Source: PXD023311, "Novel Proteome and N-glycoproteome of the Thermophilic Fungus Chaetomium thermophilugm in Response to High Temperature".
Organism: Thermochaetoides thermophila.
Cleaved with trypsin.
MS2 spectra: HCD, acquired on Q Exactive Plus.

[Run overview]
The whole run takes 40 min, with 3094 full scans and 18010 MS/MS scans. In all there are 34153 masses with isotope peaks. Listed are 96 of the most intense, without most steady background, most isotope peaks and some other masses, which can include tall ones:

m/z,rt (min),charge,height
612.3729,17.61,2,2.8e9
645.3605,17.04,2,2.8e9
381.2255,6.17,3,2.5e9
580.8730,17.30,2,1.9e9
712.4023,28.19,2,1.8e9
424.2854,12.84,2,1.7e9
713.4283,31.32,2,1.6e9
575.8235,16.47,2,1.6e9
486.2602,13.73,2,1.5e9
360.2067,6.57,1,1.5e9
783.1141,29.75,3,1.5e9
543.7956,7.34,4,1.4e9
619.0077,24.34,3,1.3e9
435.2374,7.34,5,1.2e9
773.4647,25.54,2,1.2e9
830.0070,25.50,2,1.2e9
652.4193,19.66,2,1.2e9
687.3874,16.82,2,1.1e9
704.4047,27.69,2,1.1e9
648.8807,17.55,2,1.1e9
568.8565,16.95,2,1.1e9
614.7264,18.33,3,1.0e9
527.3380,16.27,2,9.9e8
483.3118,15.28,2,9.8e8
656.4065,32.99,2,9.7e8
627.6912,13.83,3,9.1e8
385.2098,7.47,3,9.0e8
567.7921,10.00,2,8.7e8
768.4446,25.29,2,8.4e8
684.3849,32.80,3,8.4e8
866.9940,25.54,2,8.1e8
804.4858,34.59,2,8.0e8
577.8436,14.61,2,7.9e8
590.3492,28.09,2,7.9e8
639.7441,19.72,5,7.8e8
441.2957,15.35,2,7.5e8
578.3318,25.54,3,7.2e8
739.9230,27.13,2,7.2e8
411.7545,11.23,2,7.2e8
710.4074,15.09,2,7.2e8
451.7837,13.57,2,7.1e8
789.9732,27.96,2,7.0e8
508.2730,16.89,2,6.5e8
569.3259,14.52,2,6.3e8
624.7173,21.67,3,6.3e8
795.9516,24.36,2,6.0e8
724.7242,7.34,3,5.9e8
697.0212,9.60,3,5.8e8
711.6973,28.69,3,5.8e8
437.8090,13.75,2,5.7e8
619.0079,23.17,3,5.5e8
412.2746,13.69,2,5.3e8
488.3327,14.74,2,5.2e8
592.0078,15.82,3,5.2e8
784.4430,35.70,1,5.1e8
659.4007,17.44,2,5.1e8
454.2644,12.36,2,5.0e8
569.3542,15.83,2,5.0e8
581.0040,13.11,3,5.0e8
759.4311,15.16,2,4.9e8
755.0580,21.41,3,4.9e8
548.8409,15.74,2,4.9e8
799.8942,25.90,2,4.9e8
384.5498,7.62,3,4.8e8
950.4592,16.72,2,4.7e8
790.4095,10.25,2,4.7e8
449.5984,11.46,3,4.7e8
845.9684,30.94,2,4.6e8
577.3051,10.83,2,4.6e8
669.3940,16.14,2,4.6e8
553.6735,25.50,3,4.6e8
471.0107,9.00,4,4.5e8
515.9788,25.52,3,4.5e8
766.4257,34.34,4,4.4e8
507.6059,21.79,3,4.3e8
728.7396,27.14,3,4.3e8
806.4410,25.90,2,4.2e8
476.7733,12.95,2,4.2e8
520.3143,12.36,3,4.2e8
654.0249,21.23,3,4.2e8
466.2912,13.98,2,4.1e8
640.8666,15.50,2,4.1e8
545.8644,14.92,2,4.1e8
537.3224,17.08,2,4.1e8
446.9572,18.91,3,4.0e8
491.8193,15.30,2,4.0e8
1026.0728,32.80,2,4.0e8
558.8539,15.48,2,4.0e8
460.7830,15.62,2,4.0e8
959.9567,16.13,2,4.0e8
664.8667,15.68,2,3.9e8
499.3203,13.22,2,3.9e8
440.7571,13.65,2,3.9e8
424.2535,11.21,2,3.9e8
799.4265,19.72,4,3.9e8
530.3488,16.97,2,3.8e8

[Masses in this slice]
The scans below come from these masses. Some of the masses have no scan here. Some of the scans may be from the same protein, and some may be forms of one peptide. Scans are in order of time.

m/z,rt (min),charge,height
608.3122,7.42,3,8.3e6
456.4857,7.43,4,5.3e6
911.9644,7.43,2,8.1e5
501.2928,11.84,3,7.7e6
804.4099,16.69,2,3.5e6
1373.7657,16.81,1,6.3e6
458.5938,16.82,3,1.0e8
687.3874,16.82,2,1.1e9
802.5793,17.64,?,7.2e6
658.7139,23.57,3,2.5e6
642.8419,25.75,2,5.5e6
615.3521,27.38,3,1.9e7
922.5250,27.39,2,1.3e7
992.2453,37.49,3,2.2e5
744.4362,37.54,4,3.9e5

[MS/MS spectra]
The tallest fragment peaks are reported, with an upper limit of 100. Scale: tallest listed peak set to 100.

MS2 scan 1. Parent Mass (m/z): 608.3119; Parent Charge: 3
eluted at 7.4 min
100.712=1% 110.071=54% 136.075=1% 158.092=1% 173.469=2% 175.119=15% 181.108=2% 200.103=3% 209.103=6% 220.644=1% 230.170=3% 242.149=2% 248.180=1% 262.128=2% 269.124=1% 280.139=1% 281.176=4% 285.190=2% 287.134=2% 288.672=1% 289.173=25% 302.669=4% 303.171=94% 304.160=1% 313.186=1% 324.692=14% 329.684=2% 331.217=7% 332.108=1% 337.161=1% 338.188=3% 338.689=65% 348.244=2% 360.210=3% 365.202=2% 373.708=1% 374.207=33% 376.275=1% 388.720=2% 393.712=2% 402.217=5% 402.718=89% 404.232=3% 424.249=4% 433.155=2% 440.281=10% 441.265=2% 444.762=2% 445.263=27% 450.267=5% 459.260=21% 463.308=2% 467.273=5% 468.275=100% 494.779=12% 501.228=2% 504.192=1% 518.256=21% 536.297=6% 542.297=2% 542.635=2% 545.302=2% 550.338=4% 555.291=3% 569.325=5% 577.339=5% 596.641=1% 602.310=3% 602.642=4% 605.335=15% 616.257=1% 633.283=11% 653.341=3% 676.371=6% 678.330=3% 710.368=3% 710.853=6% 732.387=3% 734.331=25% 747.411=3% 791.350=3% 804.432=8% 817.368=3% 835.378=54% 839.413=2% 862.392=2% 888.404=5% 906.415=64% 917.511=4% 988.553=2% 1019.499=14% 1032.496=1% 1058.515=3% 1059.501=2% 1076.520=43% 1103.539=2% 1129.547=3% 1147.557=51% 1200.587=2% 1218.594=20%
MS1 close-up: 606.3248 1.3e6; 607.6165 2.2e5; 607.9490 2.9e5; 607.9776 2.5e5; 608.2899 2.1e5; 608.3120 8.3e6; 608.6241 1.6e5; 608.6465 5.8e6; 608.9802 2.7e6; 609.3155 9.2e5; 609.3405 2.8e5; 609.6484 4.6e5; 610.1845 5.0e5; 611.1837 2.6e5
Labelled peaks:
175.119 y1
304.160 y2
518.256 y4
633.283 y5
734.331 y6
835.378 y7
906.415 y8
1019.499 y9
1076.520 y10
1147.557 y11
1218.594 y12
678.330 y13^2
331.217 b1
468.275 b2
605.335 b3
303.171 b3^2
676.371 b4
338.689 b4^2
747.411 b5
374.207 b5^2
804.432 b6
402.718 b6^2
917.511 b7
459.260 b7^2
988.553 b8
494.779 b8^2
545.302 b9^2
653.341 b11^2
710.853 b12^2
158.092 y1-NH3
287.134 y2-NH3
501.228 y4-NH3
616.257 y5-NH3
817.368 y7-H2O
888.404 y8-H2O
1058.515 y10-H2O
1059.501 y10-NH3
1129.547 y11-H2O
1200.587 y12-H2O
450.267 b2-H2O
329.684 b4-H2O^2
365.202 b5-H2O^2
393.712 b6-H2O^2
536.297 b9-H2O^2
440.281 a2
577.339 a3
602.310 parent-H2O^3
602.642 parent-NH3^3
181.108 int HA-CO
200.103 int AAG
209.103 int HA
242.149 int AGL
280.139 int HAA
313.186 int AAGL
332.108 int TDD
337.161 int HAAG
433.155 int TTDD
110.071 imm(H)
230.170 tag ion
Best hit: (+229.16)-THHAAGLATTDDVER
Conf.: 0.99
Protein: Putative transporter protein (CTHT_0019260, G0S312, Chaetomium thermophilum)

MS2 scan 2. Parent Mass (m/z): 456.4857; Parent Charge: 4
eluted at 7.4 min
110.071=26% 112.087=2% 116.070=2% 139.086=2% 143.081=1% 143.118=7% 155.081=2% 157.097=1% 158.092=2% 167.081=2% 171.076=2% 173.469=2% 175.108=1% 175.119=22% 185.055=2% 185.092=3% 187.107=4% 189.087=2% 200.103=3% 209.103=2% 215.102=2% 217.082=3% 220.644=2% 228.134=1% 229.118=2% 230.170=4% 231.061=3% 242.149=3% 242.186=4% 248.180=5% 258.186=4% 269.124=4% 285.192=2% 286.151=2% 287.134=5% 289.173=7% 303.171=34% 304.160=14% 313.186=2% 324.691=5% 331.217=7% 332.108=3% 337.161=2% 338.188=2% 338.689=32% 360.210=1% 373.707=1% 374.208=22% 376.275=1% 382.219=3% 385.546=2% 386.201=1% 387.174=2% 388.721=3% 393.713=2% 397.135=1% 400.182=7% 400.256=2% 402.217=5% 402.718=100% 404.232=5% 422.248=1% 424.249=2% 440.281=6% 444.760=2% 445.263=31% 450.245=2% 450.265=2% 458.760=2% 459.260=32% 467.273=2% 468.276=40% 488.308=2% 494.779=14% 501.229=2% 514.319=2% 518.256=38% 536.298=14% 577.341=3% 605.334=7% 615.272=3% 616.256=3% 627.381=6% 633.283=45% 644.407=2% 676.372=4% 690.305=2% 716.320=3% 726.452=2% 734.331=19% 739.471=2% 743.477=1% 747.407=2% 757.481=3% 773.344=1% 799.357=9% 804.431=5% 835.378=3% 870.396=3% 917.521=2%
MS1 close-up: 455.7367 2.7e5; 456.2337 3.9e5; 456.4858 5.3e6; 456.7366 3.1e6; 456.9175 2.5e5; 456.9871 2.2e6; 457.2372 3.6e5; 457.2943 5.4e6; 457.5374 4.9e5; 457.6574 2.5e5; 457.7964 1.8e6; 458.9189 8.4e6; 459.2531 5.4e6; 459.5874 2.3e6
Same neutral mass as scan 1, in a different charge state and at about the same time. The peaks in common include that scan's b7^2, b8^2, y1, y2, y4, y5, y6 and y7.
Labelled peaks:
175.119 y1
304.160 y2
518.256 y4
633.283 y5
734.331 y6
835.378 y7
331.217 b1
468.276 b2
605.334 b3
303.171 b3^2
676.372 b4
338.689 b4^2
747.407 b5
374.208 b5^2
804.431 b6
402.718 b6^2
917.521 b7
459.260 b7^2
494.779 b8^2
158.092 y1-NH3
286.151 y2-H2O
287.134 y2-NH3
386.201 y3-NH3
501.229 y4-NH3
615.272 y5-H2O
616.256 y5-NH3
716.320 y6-H2O
450.265 b2-H2O
393.713 b6-H2O^2
536.298 b9-H2O^2
440.281 a2
577.341 a3
143.081 int AA
187.107 int DV-CO
189.087 int TD-CO
200.103 int AAG
209.103 int HA
215.102 int DV
217.082 int TD
229.118 int VE
231.061 int DD
242.149 int AGL
313.186 int AAGL
332.108 int TDD
337.161 int HAAG
110.071 imm(H)
112.087 imm(R-NH3)
230.170 tag ion
Best hit: (+229.16)-THHAAGLATTDDVER
Conf.: 0.99
Protein: Putative transporter protein (CTHT_0019260, G0S312, Chaetomium thermophilum)

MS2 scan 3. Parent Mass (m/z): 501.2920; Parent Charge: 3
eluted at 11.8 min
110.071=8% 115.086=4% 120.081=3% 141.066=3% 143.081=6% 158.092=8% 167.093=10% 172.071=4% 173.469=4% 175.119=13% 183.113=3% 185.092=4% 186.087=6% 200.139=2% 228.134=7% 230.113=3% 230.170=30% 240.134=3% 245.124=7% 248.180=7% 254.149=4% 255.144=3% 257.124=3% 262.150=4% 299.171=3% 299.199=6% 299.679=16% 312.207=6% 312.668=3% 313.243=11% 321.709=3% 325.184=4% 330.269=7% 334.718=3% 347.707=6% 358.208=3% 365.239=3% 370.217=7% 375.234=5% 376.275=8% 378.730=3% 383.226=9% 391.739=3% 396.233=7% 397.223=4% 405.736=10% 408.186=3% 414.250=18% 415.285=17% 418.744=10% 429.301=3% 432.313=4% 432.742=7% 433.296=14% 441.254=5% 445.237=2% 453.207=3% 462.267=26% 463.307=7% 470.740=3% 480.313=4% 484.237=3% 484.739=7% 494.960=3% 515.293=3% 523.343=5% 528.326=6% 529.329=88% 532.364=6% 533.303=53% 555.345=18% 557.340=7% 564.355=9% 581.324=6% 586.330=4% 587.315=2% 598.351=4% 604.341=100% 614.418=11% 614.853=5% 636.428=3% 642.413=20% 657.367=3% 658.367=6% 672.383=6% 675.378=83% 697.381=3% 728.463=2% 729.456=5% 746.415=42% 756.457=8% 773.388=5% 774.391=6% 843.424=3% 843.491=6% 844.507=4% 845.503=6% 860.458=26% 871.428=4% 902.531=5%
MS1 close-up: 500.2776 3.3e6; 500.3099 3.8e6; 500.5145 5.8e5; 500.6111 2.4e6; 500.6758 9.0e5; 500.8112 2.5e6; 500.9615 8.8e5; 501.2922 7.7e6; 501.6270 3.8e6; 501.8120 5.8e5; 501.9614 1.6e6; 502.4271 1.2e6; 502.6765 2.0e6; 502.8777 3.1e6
Labelled peaks:
175.119 y1
262.150 y2
375.234 y3
462.267 y4
533.303 y5
604.341 y6
675.378 y7
746.415 y8
860.458 y9
325.184 y10^3
415.285 b2
529.329 b3
642.413 b4
321.709 b4^2
756.457 b5
378.730 b5^2
414.250 b6^2
158.092 y1-NH3
245.124 y2-NH3
358.208 y3-NH3
445.237 y4-NH3
515.293 y5-H2O
586.330 y6-H2O
587.315 y6-NH3
657.367 y7-H2O
843.424 y9-NH3
370.217 b5-NH3^2
405.736 b6-NH3^2
441.254 b7-NH3^2
330.269 a1
614.418 a4
728.463 a5
115.086 int AA-CO
143.081 int AA
172.071 int GN
186.087 int NA
200.139 int NL-CO
228.134 int NL
230.113 int AAS
257.124 int NAA
299.171 int LNA
230.170 tag ion
Best hit: K(+229.16)GNLNAAAASLSR
Conf.: 0.95
Protein: Putative transporter protein (CTHT_0019260, G0S312, Chaetomium thermophilum)

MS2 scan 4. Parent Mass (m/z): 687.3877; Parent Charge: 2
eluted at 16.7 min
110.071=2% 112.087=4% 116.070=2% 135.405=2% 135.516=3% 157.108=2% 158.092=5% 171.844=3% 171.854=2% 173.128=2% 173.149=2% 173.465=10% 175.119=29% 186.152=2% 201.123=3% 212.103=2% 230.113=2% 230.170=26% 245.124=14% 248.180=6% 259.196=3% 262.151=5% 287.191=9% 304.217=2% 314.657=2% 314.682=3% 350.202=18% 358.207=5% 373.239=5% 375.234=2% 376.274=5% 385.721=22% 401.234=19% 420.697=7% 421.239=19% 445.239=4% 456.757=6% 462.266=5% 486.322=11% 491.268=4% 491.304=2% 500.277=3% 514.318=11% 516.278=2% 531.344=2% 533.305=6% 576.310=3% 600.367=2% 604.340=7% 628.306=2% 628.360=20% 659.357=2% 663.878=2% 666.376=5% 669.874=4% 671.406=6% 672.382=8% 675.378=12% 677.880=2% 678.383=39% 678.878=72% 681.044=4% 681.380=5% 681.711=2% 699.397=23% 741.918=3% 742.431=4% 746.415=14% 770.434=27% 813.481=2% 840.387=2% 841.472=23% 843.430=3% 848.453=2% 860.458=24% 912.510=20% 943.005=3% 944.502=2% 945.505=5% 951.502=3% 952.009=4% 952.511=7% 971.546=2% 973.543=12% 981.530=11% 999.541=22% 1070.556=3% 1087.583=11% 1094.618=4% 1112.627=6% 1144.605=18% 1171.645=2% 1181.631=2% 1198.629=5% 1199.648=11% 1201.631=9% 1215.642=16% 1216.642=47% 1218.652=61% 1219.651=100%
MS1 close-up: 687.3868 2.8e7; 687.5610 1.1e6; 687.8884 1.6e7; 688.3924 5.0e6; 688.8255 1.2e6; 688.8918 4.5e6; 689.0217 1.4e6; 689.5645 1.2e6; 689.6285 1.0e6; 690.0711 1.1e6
Relative to scan 3, the neutral mass is about 128.09 Da lighter. Shared peaks include that scan's y2, y3, y4, y5, y6, y7, y8 and y9. Moved by the same mass: scan 3's b2 to 287.191 (b1 here), b3 to 401.234 (b2 here), b4 to 514.318 (b3 here), b5 to 628.360 (b4 here).
Labelled peaks:
175.119 y1
262.151 y2
375.234 y3
462.266 y4
533.305 y5
604.340 y6
675.378 y7
746.415 y8
860.458 y9
973.543 y10
1087.583 y11
287.191 b1
401.234 b2
514.318 b3
628.360 b4
699.397 b5
770.434 b6
841.472 b7
912.510 b8
999.541 b9
1112.627 b10
1199.648 b11
157.108 y1-H2O
158.092 y1-NH3
245.124 y2-NH3
358.207 y3-NH3
445.239 y4-NH3
516.278 y5-NH3
843.430 y9-NH3
1070.556 y11-NH3
681.380 b5-H2O
981.530 b9-H2O
1094.618 b10-H2O
259.196 a1
373.239 a2
486.322 a3
600.367 a4
671.406 a5
813.481 a7
971.546 a9
678.383 parent-H2O^2
678.878 parent-NH3^2
173.128 int SL-CO
201.123 int SL
212.103 int AAS-H2O
230.113 int AAS
112.087 imm(R-NH3)
230.170 tag ion
Best hit: (+229.16)-GNLNAAAASLSR
Conf.: 0.99
Protein: Putative transporter protein (CTHT_0019260, G0S312, Chaetomium thermophilum)

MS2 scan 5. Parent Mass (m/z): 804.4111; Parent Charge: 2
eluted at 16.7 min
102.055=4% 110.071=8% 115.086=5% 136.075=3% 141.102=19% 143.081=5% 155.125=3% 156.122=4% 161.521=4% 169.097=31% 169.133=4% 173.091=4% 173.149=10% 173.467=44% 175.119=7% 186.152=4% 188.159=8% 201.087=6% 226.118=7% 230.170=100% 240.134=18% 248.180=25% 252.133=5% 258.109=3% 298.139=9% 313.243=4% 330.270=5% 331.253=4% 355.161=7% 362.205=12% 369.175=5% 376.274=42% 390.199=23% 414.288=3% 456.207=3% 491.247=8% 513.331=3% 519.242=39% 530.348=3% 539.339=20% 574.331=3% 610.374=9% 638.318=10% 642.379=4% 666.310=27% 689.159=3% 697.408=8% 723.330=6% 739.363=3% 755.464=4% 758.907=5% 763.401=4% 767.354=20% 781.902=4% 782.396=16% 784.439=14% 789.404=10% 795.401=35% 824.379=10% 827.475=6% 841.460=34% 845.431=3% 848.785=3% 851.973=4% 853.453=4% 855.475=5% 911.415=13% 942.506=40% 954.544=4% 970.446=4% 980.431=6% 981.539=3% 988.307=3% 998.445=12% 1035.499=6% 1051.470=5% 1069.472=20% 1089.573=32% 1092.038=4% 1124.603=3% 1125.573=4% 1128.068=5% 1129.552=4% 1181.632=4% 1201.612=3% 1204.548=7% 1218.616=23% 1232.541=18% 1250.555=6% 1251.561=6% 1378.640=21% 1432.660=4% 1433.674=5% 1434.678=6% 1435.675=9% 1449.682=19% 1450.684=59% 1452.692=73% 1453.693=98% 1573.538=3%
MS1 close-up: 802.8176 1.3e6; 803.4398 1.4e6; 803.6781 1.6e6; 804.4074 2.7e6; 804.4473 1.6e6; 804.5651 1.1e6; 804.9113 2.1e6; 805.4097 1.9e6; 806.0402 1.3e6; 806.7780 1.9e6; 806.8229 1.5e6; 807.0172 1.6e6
Labelled peaks:
376.274 y1
539.339 y2
610.374 y3
697.408 y4
784.439 y5
841.460 y6
942.506 y7
1089.573 y8
1218.616 y9
390.199 b1
519.242 b2
666.310 b3
767.354 b4
824.379 b5
911.415 b6
998.445 b7
1069.472 b8
1232.541 b9
980.431 b7-H2O
1051.470 b8-H2O
362.205 a1
491.247 a2
638.318 a3
739.363 a4
970.446 a7
1204.548 a9
795.401 parent-H2O^2
102.055 imm(E)
136.075 imm(Y)
230.170 tag ion
Best hit: (+229.16)-C(+57.02)EFTGSSAYK(+229.16)
Conf.: 0.99
Protein: Vacuolar protein sorting/targeting protein 10 (CTHT_0009300, G0S0A2, Chaetomium thermophilum)

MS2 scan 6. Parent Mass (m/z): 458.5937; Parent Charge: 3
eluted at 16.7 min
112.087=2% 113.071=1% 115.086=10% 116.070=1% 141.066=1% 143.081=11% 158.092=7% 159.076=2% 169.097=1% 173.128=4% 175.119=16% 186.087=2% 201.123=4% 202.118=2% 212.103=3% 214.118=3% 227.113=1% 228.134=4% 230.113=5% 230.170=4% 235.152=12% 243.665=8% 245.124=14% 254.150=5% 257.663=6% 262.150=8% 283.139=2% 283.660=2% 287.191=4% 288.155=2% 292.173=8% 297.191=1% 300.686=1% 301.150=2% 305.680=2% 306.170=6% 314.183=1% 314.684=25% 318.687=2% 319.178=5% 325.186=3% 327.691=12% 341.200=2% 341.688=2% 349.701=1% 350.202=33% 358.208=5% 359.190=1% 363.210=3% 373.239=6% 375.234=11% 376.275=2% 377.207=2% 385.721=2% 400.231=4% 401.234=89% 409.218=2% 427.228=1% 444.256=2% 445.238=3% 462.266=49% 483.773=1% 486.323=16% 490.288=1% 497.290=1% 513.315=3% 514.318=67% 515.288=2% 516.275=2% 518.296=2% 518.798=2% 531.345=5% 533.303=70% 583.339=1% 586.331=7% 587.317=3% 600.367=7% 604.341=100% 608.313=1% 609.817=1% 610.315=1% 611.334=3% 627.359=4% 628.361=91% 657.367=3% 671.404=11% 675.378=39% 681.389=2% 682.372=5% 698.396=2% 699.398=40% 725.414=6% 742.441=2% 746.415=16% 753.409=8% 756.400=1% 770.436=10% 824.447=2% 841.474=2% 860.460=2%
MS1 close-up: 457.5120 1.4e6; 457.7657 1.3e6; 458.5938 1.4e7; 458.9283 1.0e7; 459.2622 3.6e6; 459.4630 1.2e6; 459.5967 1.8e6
Same neutral mass as scan 4, in a different charge state and at about the same time. Recurring here: scan 4's y2, y3, y4, y5, y6, y7, y8 and y9.
Labelled peaks:
175.119 y1
262.150 y2
375.234 y3
462.266 y4
533.303 y5
604.341 y6
675.378 y7
746.415 y8
860.460 y9
325.186 y10^3
287.191 b1
401.234 b2
514.318 b3
628.361 b4
699.398 b5
770.436 b6
841.474 b7
158.092 y1-NH3
245.124 y2-NH3
358.208 y3-NH3
444.256 y4-H2O
445.238 y4-NH3
515.288 y5-H2O
516.275 y5-NH3
586.331 y6-H2O
587.317 y6-NH3
657.367 y7-H2O
497.290 b3-NH3
611.334 b4-NH3
681.389 b5-H2O
682.372 b5-NH3
753.409 b6-NH3
824.447 b7-NH3
373.239 a2
486.323 a3
600.367 a4
671.404 a5
742.441 a6
115.086 int AA-CO
141.066 int AS-H2O
143.081 int AA
159.076 int AS
173.128 int SL-CO
186.087 int NA
201.123 int SL
212.103 int AAS-H2O
214.118 int AAA
228.134 int NL
230.113 int AAS
288.155 int SLS
301.150 int AAAS
359.190 int ASLS
112.087 imm(R-NH3)
230.170 tag ion
Best hit: (+229.16)-GNLNAAAASLSR
Conf.: 0.99
Protein: Putative transporter protein (CTHT_0019260, G0S312, Chaetomium thermophilum)

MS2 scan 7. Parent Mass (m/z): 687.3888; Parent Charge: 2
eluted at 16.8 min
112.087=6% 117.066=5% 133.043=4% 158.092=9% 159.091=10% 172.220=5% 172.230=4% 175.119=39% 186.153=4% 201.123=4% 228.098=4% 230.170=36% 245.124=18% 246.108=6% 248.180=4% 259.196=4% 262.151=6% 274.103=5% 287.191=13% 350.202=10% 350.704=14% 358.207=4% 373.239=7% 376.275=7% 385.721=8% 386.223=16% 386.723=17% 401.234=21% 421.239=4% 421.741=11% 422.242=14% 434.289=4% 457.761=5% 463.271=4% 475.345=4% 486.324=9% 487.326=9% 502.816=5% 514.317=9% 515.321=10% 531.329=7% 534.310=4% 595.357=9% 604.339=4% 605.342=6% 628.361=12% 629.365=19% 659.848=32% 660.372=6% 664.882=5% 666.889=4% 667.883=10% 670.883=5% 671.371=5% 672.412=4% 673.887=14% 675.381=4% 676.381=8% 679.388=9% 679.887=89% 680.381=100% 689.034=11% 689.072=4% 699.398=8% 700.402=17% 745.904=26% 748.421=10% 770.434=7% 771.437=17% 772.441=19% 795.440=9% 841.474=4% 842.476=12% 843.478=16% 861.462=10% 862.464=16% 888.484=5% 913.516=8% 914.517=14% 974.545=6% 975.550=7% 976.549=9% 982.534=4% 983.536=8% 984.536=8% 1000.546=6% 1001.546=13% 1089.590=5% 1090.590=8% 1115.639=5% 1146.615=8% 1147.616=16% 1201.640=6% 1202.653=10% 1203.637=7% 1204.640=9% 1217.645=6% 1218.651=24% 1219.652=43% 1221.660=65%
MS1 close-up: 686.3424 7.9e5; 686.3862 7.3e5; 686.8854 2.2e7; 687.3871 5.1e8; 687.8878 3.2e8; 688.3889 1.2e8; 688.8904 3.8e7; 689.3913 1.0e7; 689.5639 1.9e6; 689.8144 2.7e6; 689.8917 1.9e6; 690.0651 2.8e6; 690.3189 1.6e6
The same precursor as scan 4 and at about the same time. Recurring here: scan 4's b4, b5, b6, b7, y1, y2, y6 and y7.
Labelled peaks:
175.119 y1
262.151 y2
604.339 y6
675.381 y7
287.191 b1
401.234 b2
514.317 b3
628.361 b4
699.398 b5
770.434 b6
841.474 b7
158.092 y1-NH3
245.124 y2-NH3
358.207 y3-NH3
259.196 a1
373.239 a2
486.324 a3
112.087 imm(R-NH3)
230.170 tag ion
Best hit: (+229.16)-GNLNAAAASLSR
Conf.: 0.90
Protein: Putative transporter protein (CTHT_0019260, G0S312, Chaetomium thermophilum)

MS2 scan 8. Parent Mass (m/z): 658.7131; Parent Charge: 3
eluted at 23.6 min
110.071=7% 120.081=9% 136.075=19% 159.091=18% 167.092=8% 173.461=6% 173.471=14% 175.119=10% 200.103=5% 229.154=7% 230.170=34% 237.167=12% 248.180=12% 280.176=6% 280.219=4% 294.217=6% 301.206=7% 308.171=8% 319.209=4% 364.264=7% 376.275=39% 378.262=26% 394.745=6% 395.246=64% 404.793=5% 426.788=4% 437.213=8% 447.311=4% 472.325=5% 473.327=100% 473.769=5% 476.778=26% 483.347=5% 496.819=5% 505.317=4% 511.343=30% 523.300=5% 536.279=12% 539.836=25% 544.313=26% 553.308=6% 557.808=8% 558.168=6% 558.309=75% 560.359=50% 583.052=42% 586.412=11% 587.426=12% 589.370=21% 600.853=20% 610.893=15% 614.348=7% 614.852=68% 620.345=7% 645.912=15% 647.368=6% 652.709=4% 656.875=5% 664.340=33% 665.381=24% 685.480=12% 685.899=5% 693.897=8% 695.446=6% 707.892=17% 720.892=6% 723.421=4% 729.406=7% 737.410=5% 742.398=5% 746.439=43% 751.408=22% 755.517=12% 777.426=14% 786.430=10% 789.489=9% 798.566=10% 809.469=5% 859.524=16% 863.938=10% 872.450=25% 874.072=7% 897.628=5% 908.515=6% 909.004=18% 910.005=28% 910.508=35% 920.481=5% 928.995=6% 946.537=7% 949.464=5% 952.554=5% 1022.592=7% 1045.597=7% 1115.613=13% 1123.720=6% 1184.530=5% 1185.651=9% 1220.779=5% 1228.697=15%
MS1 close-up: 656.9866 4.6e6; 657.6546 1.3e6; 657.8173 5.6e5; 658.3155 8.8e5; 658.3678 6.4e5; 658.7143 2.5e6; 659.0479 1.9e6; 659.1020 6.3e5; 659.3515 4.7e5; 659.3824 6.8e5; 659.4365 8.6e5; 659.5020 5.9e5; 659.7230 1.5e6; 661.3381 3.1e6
Labelled peaks:
376.275 y1
473.327 y2
237.167 y2^2
560.359 y3
746.439 y4
859.524 y5
1022.592 y6
1185.651 y7
587.426 b1
294.217 b1^2
789.489 b3
395.246 b3^2
952.554 b4
476.778 b4^2
1115.613 b5
558.309 b5^2
1228.697 b6
614.852 b6^2
707.892 b7^2
751.408 b8^2
729.406 y4-NH3
742.398 b8-H2O^2
652.709 parent-H2O^3
136.075 imm(Y)
159.091 imm(W)
230.170 tag ion
Best hit: (+229.16)-K(+229.16)SDYYLWSPK(+229.16)
Conf.: 0.99
Protein: Vacuolar protein sorting/targeting protein 10 (CTHT_0009300, G0S0A2, Chaetomium thermophilum)
Apparently also in the isolation window: (+229.16)-K(+229.16)PAPPEVLVK(+229.16)PL [z=3] - y2 229.154, y3 586.412, y4 685.480, b3 755.517, y5 798.566, y6 897.628, y8 1123.720, y9 1220.779

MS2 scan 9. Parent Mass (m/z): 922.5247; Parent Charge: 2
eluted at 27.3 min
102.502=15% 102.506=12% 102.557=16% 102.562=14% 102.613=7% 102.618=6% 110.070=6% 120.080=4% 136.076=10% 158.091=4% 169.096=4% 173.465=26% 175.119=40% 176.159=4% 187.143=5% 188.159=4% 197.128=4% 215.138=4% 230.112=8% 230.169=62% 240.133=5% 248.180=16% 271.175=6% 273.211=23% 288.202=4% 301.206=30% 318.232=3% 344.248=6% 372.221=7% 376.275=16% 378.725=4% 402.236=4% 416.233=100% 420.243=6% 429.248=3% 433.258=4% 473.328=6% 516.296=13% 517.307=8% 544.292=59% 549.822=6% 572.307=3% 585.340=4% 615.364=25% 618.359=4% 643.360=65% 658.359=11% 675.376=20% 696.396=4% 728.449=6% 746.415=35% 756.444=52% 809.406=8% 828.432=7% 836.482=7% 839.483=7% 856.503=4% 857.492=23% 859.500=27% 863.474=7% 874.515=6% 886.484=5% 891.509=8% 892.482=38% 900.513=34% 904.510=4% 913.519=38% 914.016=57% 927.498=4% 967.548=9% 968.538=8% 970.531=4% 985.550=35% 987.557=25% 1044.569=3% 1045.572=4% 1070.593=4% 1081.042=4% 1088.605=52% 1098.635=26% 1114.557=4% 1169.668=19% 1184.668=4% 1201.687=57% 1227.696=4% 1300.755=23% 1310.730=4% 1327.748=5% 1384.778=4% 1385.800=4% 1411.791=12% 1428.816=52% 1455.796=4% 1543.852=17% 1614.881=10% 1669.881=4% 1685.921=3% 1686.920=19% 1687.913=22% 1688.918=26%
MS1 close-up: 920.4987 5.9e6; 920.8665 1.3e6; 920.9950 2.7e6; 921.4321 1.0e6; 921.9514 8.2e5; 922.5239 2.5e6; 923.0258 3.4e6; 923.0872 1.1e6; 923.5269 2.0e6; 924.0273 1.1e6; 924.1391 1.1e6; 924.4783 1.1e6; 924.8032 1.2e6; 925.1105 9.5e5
Labelled peaks:
175.119 y1
288.202 y2
517.307 y5
618.359 y6
675.376 y7
746.415 y8
859.500 y9
987.557 y10
1088.605 y11
1201.687 y12
1300.755 y13
1428.816 y14
1543.852 y15
301.206 b1
416.233 b2
544.292 b3
643.360 b4
756.444 b5
857.492 b6
985.550 b7
1098.635 b8
1169.668 b9
1327.748 b11
1455.796 b13
158.091 y1-NH3
271.175 y2-NH3
372.221 y3-NH3
970.531 y10-NH3
1070.593 y11-H2O
1184.668 y12-NH3
1411.791 y14-NH3
839.483 b6-H2O
967.548 b7-H2O
273.211 a1
516.296 a3
615.364 a4
728.449 a5
913.519 parent-H2O^2
914.016 parent-NH3^2
187.143 int LT-CO
197.128 int LT-H2O
215.138 int LT
230.112 int TQ
230.169 tag ion
Best hit: (+229.16)-ADQVLTQIAGTGATLR
Conf.: 0.99
Protein: Nucleoporin NUP170 (NUP170, G0S7B6, Chaetomium thermophilum)

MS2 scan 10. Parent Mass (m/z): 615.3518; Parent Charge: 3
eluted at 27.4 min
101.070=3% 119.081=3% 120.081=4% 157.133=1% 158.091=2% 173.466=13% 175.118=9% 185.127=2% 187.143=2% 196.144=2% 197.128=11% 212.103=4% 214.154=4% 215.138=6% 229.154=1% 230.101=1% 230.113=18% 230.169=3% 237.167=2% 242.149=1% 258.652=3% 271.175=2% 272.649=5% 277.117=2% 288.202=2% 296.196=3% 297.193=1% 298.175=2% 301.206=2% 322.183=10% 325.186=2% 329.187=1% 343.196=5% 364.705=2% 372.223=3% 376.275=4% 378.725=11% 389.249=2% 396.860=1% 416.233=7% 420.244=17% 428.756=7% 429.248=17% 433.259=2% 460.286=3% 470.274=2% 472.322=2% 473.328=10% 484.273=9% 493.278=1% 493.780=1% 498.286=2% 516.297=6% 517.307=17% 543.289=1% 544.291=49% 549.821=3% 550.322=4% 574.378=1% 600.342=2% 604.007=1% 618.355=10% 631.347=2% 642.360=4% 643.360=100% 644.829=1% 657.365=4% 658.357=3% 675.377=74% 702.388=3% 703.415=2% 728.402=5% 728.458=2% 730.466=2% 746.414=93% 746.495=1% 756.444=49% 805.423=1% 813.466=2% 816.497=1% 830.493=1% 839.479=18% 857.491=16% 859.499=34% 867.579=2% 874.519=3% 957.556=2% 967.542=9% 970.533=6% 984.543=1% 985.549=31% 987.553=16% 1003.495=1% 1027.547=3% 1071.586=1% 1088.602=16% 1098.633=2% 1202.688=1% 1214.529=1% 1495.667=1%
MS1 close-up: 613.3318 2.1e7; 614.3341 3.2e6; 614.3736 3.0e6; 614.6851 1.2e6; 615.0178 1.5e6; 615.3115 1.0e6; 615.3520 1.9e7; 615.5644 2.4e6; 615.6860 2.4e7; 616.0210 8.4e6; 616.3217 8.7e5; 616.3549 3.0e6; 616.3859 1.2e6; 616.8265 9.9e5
The same neutral mass as scan 9, at another charge and at about the same time. The peaks in common include that scan's y2, y5, y6, y7, y8, y9, y10 and y11.
Labelled peaks:
175.118 y1
288.202 y2
389.249 y3
460.286 y4
517.307 y5
618.355 y6
675.377 y7
746.414 y8
859.499 y9
987.553 y10
1088.602 y11
301.206 b1
416.233 b2
544.291 b3
643.360 b4
756.444 b5
857.491 b6
985.549 b7
1098.633 b8
158.091 y1-NH3
271.175 y2-NH3
372.223 y3-NH3
600.342 y6-H2O
657.365 y7-H2O
658.357 y7-NH3
329.187 y7-H2O^2
728.402 y8-H2O
364.705 y8-H2O^2
970.533 y10-NH3
1071.586 y11-NH3
839.479 b6-H2O
967.542 b7-H2O
516.297 a3
957.556 a7
157.133 int IA-CO
185.127 int IA
187.143 int LT-CO
197.128 int LT-H2O
212.103 int TQ-H2O
214.154 int QI-CO
215.138 int LT
230.113 int TQ
242.149 int QI
325.186 int LTQ-H2O
343.196 int LTQ
101.070 imm(Q)
230.169 tag ion
Best hit: (+229.16)-ADQVLTQIAGTGATLR
Conf.: 0.99
Protein: Nucleoporin NUP170 (NUP170, G0S7B6, Chaetomium thermophilum)

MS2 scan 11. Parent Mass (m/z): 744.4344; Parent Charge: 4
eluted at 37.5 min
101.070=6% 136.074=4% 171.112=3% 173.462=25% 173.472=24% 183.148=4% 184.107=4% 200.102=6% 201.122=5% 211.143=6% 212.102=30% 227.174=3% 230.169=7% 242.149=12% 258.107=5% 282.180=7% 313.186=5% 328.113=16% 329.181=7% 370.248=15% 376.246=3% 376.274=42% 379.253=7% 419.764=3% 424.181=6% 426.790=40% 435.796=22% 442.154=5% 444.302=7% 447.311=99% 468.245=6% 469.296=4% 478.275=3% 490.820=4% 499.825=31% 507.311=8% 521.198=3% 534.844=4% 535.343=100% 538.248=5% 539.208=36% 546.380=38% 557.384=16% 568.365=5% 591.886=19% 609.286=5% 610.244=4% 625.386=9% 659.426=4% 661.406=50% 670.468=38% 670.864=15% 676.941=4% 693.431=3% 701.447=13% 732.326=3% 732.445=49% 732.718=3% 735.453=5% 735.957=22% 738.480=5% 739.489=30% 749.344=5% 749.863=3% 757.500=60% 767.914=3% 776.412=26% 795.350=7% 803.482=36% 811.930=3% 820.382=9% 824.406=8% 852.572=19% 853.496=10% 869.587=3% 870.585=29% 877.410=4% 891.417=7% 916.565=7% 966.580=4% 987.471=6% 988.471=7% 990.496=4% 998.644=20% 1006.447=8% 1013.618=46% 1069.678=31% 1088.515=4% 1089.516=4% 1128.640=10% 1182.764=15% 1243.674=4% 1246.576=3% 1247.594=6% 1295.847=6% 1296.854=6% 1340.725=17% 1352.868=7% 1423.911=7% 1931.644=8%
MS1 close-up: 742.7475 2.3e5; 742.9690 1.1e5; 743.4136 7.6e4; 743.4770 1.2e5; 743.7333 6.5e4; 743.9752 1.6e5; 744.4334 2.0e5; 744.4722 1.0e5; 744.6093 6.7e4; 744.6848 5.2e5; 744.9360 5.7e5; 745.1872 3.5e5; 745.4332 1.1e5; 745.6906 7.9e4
Labelled peaks:
376.274 y1
447.311 y2
546.380 y3
661.406 y4
732.445 y5
803.482 y6
916.565 y7
1013.618 y8
507.311 y8^2
1128.640 y9
1243.674 y10
1340.725 y11
670.864 y11^2
776.412 y13^2
811.930 y14^2
444.302 b2
557.384 b3
670.468 b4
757.500 b5
870.585 b6
998.644 b7
1069.678 b8
1182.764 b9
1295.847 b10
1352.868 b11
1423.911 b12
739.489 b5-H2O
852.572 b6-H2O
171.112 int LG
183.148 int PL-CO
184.107 int PN-CO
200.102 int QA
201.122 int LS
211.143 int PL
212.102 int PN
227.174 int IL
242.149 int IQ
258.107 int AAD
282.180 int PLA
313.186 int IQA
328.113 int PDD
329.181 int SIQ
424.181 int PNPD
442.154 int NPDD
468.245 int PLAAD
538.248 int PDDPL
539.208 int PNPDD
609.286 int PDDPLA
101.070 imm(Q)
230.169 tag ion
1296.854 b10 isotope
Best hit: (+229.16)-TILLSIQALLGAPNPDDPLAADVAK(+229.16)
Conf.: 0.99
Protein: E2 ubiquitin-conjugating enzyme (CTHT_0013270, G0S1E1, Chaetomium thermophilum)

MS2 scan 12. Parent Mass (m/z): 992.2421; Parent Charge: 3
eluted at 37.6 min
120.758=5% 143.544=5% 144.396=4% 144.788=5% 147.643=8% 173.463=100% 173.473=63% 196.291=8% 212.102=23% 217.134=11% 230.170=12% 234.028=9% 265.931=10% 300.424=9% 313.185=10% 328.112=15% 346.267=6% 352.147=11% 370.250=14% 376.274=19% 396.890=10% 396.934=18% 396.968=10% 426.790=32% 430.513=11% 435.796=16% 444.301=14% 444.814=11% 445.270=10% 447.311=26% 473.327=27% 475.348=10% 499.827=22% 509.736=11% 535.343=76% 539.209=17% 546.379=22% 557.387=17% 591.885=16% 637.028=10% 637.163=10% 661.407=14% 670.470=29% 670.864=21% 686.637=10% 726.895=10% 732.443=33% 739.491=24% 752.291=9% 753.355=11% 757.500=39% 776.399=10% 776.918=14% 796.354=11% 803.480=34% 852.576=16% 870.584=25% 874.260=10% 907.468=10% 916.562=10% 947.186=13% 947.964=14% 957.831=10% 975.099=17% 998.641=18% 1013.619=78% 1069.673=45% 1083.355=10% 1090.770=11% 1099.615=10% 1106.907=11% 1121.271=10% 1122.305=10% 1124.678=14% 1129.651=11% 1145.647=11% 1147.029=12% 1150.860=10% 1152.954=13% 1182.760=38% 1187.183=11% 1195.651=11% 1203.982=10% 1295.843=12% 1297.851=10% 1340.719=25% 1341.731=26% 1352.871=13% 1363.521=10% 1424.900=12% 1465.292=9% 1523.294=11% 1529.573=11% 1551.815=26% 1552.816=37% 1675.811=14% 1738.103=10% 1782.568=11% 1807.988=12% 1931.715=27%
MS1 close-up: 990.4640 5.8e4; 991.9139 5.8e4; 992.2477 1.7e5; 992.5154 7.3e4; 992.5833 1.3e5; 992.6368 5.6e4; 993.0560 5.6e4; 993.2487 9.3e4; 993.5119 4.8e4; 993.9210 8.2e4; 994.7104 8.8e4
The same neutral mass as scan 11, at another charge and at about the same time. The peaks in common include scan 11's y3, y4, y5, y6, y7, y8, y11 and y11^2.
Labelled peaks:
376.274 y1
447.311 y2
546.379 y3
661.407 y4
732.443 y5
803.480 y6
916.562 y7
1013.619 y8
1340.719 y11
670.864 y11^2
1551.815 y13
444.301 b2
557.387 b3
670.470 b4
757.500 b5
870.584 b6
998.641 b7
1069.673 b8
1182.760 b9
1295.843 b10
1352.871 b11
739.491 b5-H2O
852.576 b6-H2O
313.185 int IQA
328.112 int PDD
539.209 int PNPDD
230.170 tag ion
1341.731 y11 isotope
1552.816 y13 isotope
Best hit: (+229.16)-TILLSIQALLGAPNPDDPLAADVAK(+229.16)
Conf.: 0.99
Protein: E2 ubiquitin-conjugating enzyme (CTHT_0013270, G0S1E1, Chaetomium thermophilum)

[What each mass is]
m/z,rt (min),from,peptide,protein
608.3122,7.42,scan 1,(+229.16)-THHAAGLATTDDVER,Putative transporter protein (G0S312)
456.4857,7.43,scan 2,(+229.16)-THHAAGLATTDDVER,Putative transporter protein (G0S312)
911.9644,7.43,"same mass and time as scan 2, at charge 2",(+229.16)-THHAAGLATTDDVER,Putative transporter protein (G0S312)
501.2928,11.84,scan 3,K(+229.16)GNLNAAAASLSR,Putative transporter protein (G0S312)
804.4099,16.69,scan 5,(+229.16)-C(+57.02)EFTGSSAYK(+229.16),Vacuolar protein sorting/targeting protein 10 (G0S0A2)
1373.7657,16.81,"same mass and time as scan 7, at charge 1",(+229.16)-GNLNAAAASLSR,Putative transporter protein (G0S312)
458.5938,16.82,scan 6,(+229.16)-GNLNAAAASLSR,Putative transporter protein (G0S312)
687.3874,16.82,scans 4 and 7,(+229.16)-GNLNAAAASLSR,Putative transporter protein (G0S312)
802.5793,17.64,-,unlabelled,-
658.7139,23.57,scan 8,(+229.16)-K(+229.16)SDYYLWSPK(+229.16),Vacuolar protein sorting/targeting protein 10 (G0S0A2)
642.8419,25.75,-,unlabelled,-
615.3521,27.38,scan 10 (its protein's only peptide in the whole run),(+229.16)-ADQVLTQIAGTGATLR,NUP170 (rests on one peptide)
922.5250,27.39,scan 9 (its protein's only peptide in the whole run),(+229.16)-ADQVLTQIAGTGATLR,NUP170 (rests on one peptide)
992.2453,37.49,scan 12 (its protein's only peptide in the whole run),(+229.16)-TILLSIQALLGAPNPDDPLAADVAK(+229.16),E2 ubiquitin-conjugating enzyme (G0S1E1) (rests on one peptide)
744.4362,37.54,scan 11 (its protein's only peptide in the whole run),(+229.16)-TILLSIQALLGAPNPDDPLAADVAK(+229.16),E2 ubiquitin-conjugating enzyme (G0S1E1) (rests on one peptide)

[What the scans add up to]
- Scans 1, 2, 3, 4, 6 and 7: 3 peptides of Putative transporter protein (CTHT_0019260, G0S312, Chaetomium thermophilum). These scans cover residues 135-149 and 358-370 of its 680 residues.
- Scans 5 and 8: 2 peptides of Vacuolar protein sorting/targeting protein 10 (CTHT_0009300, G0S0A2, Chaetomium thermophilum). These scans cover residues 865-874 and 1245-1254 of its 1528 residues.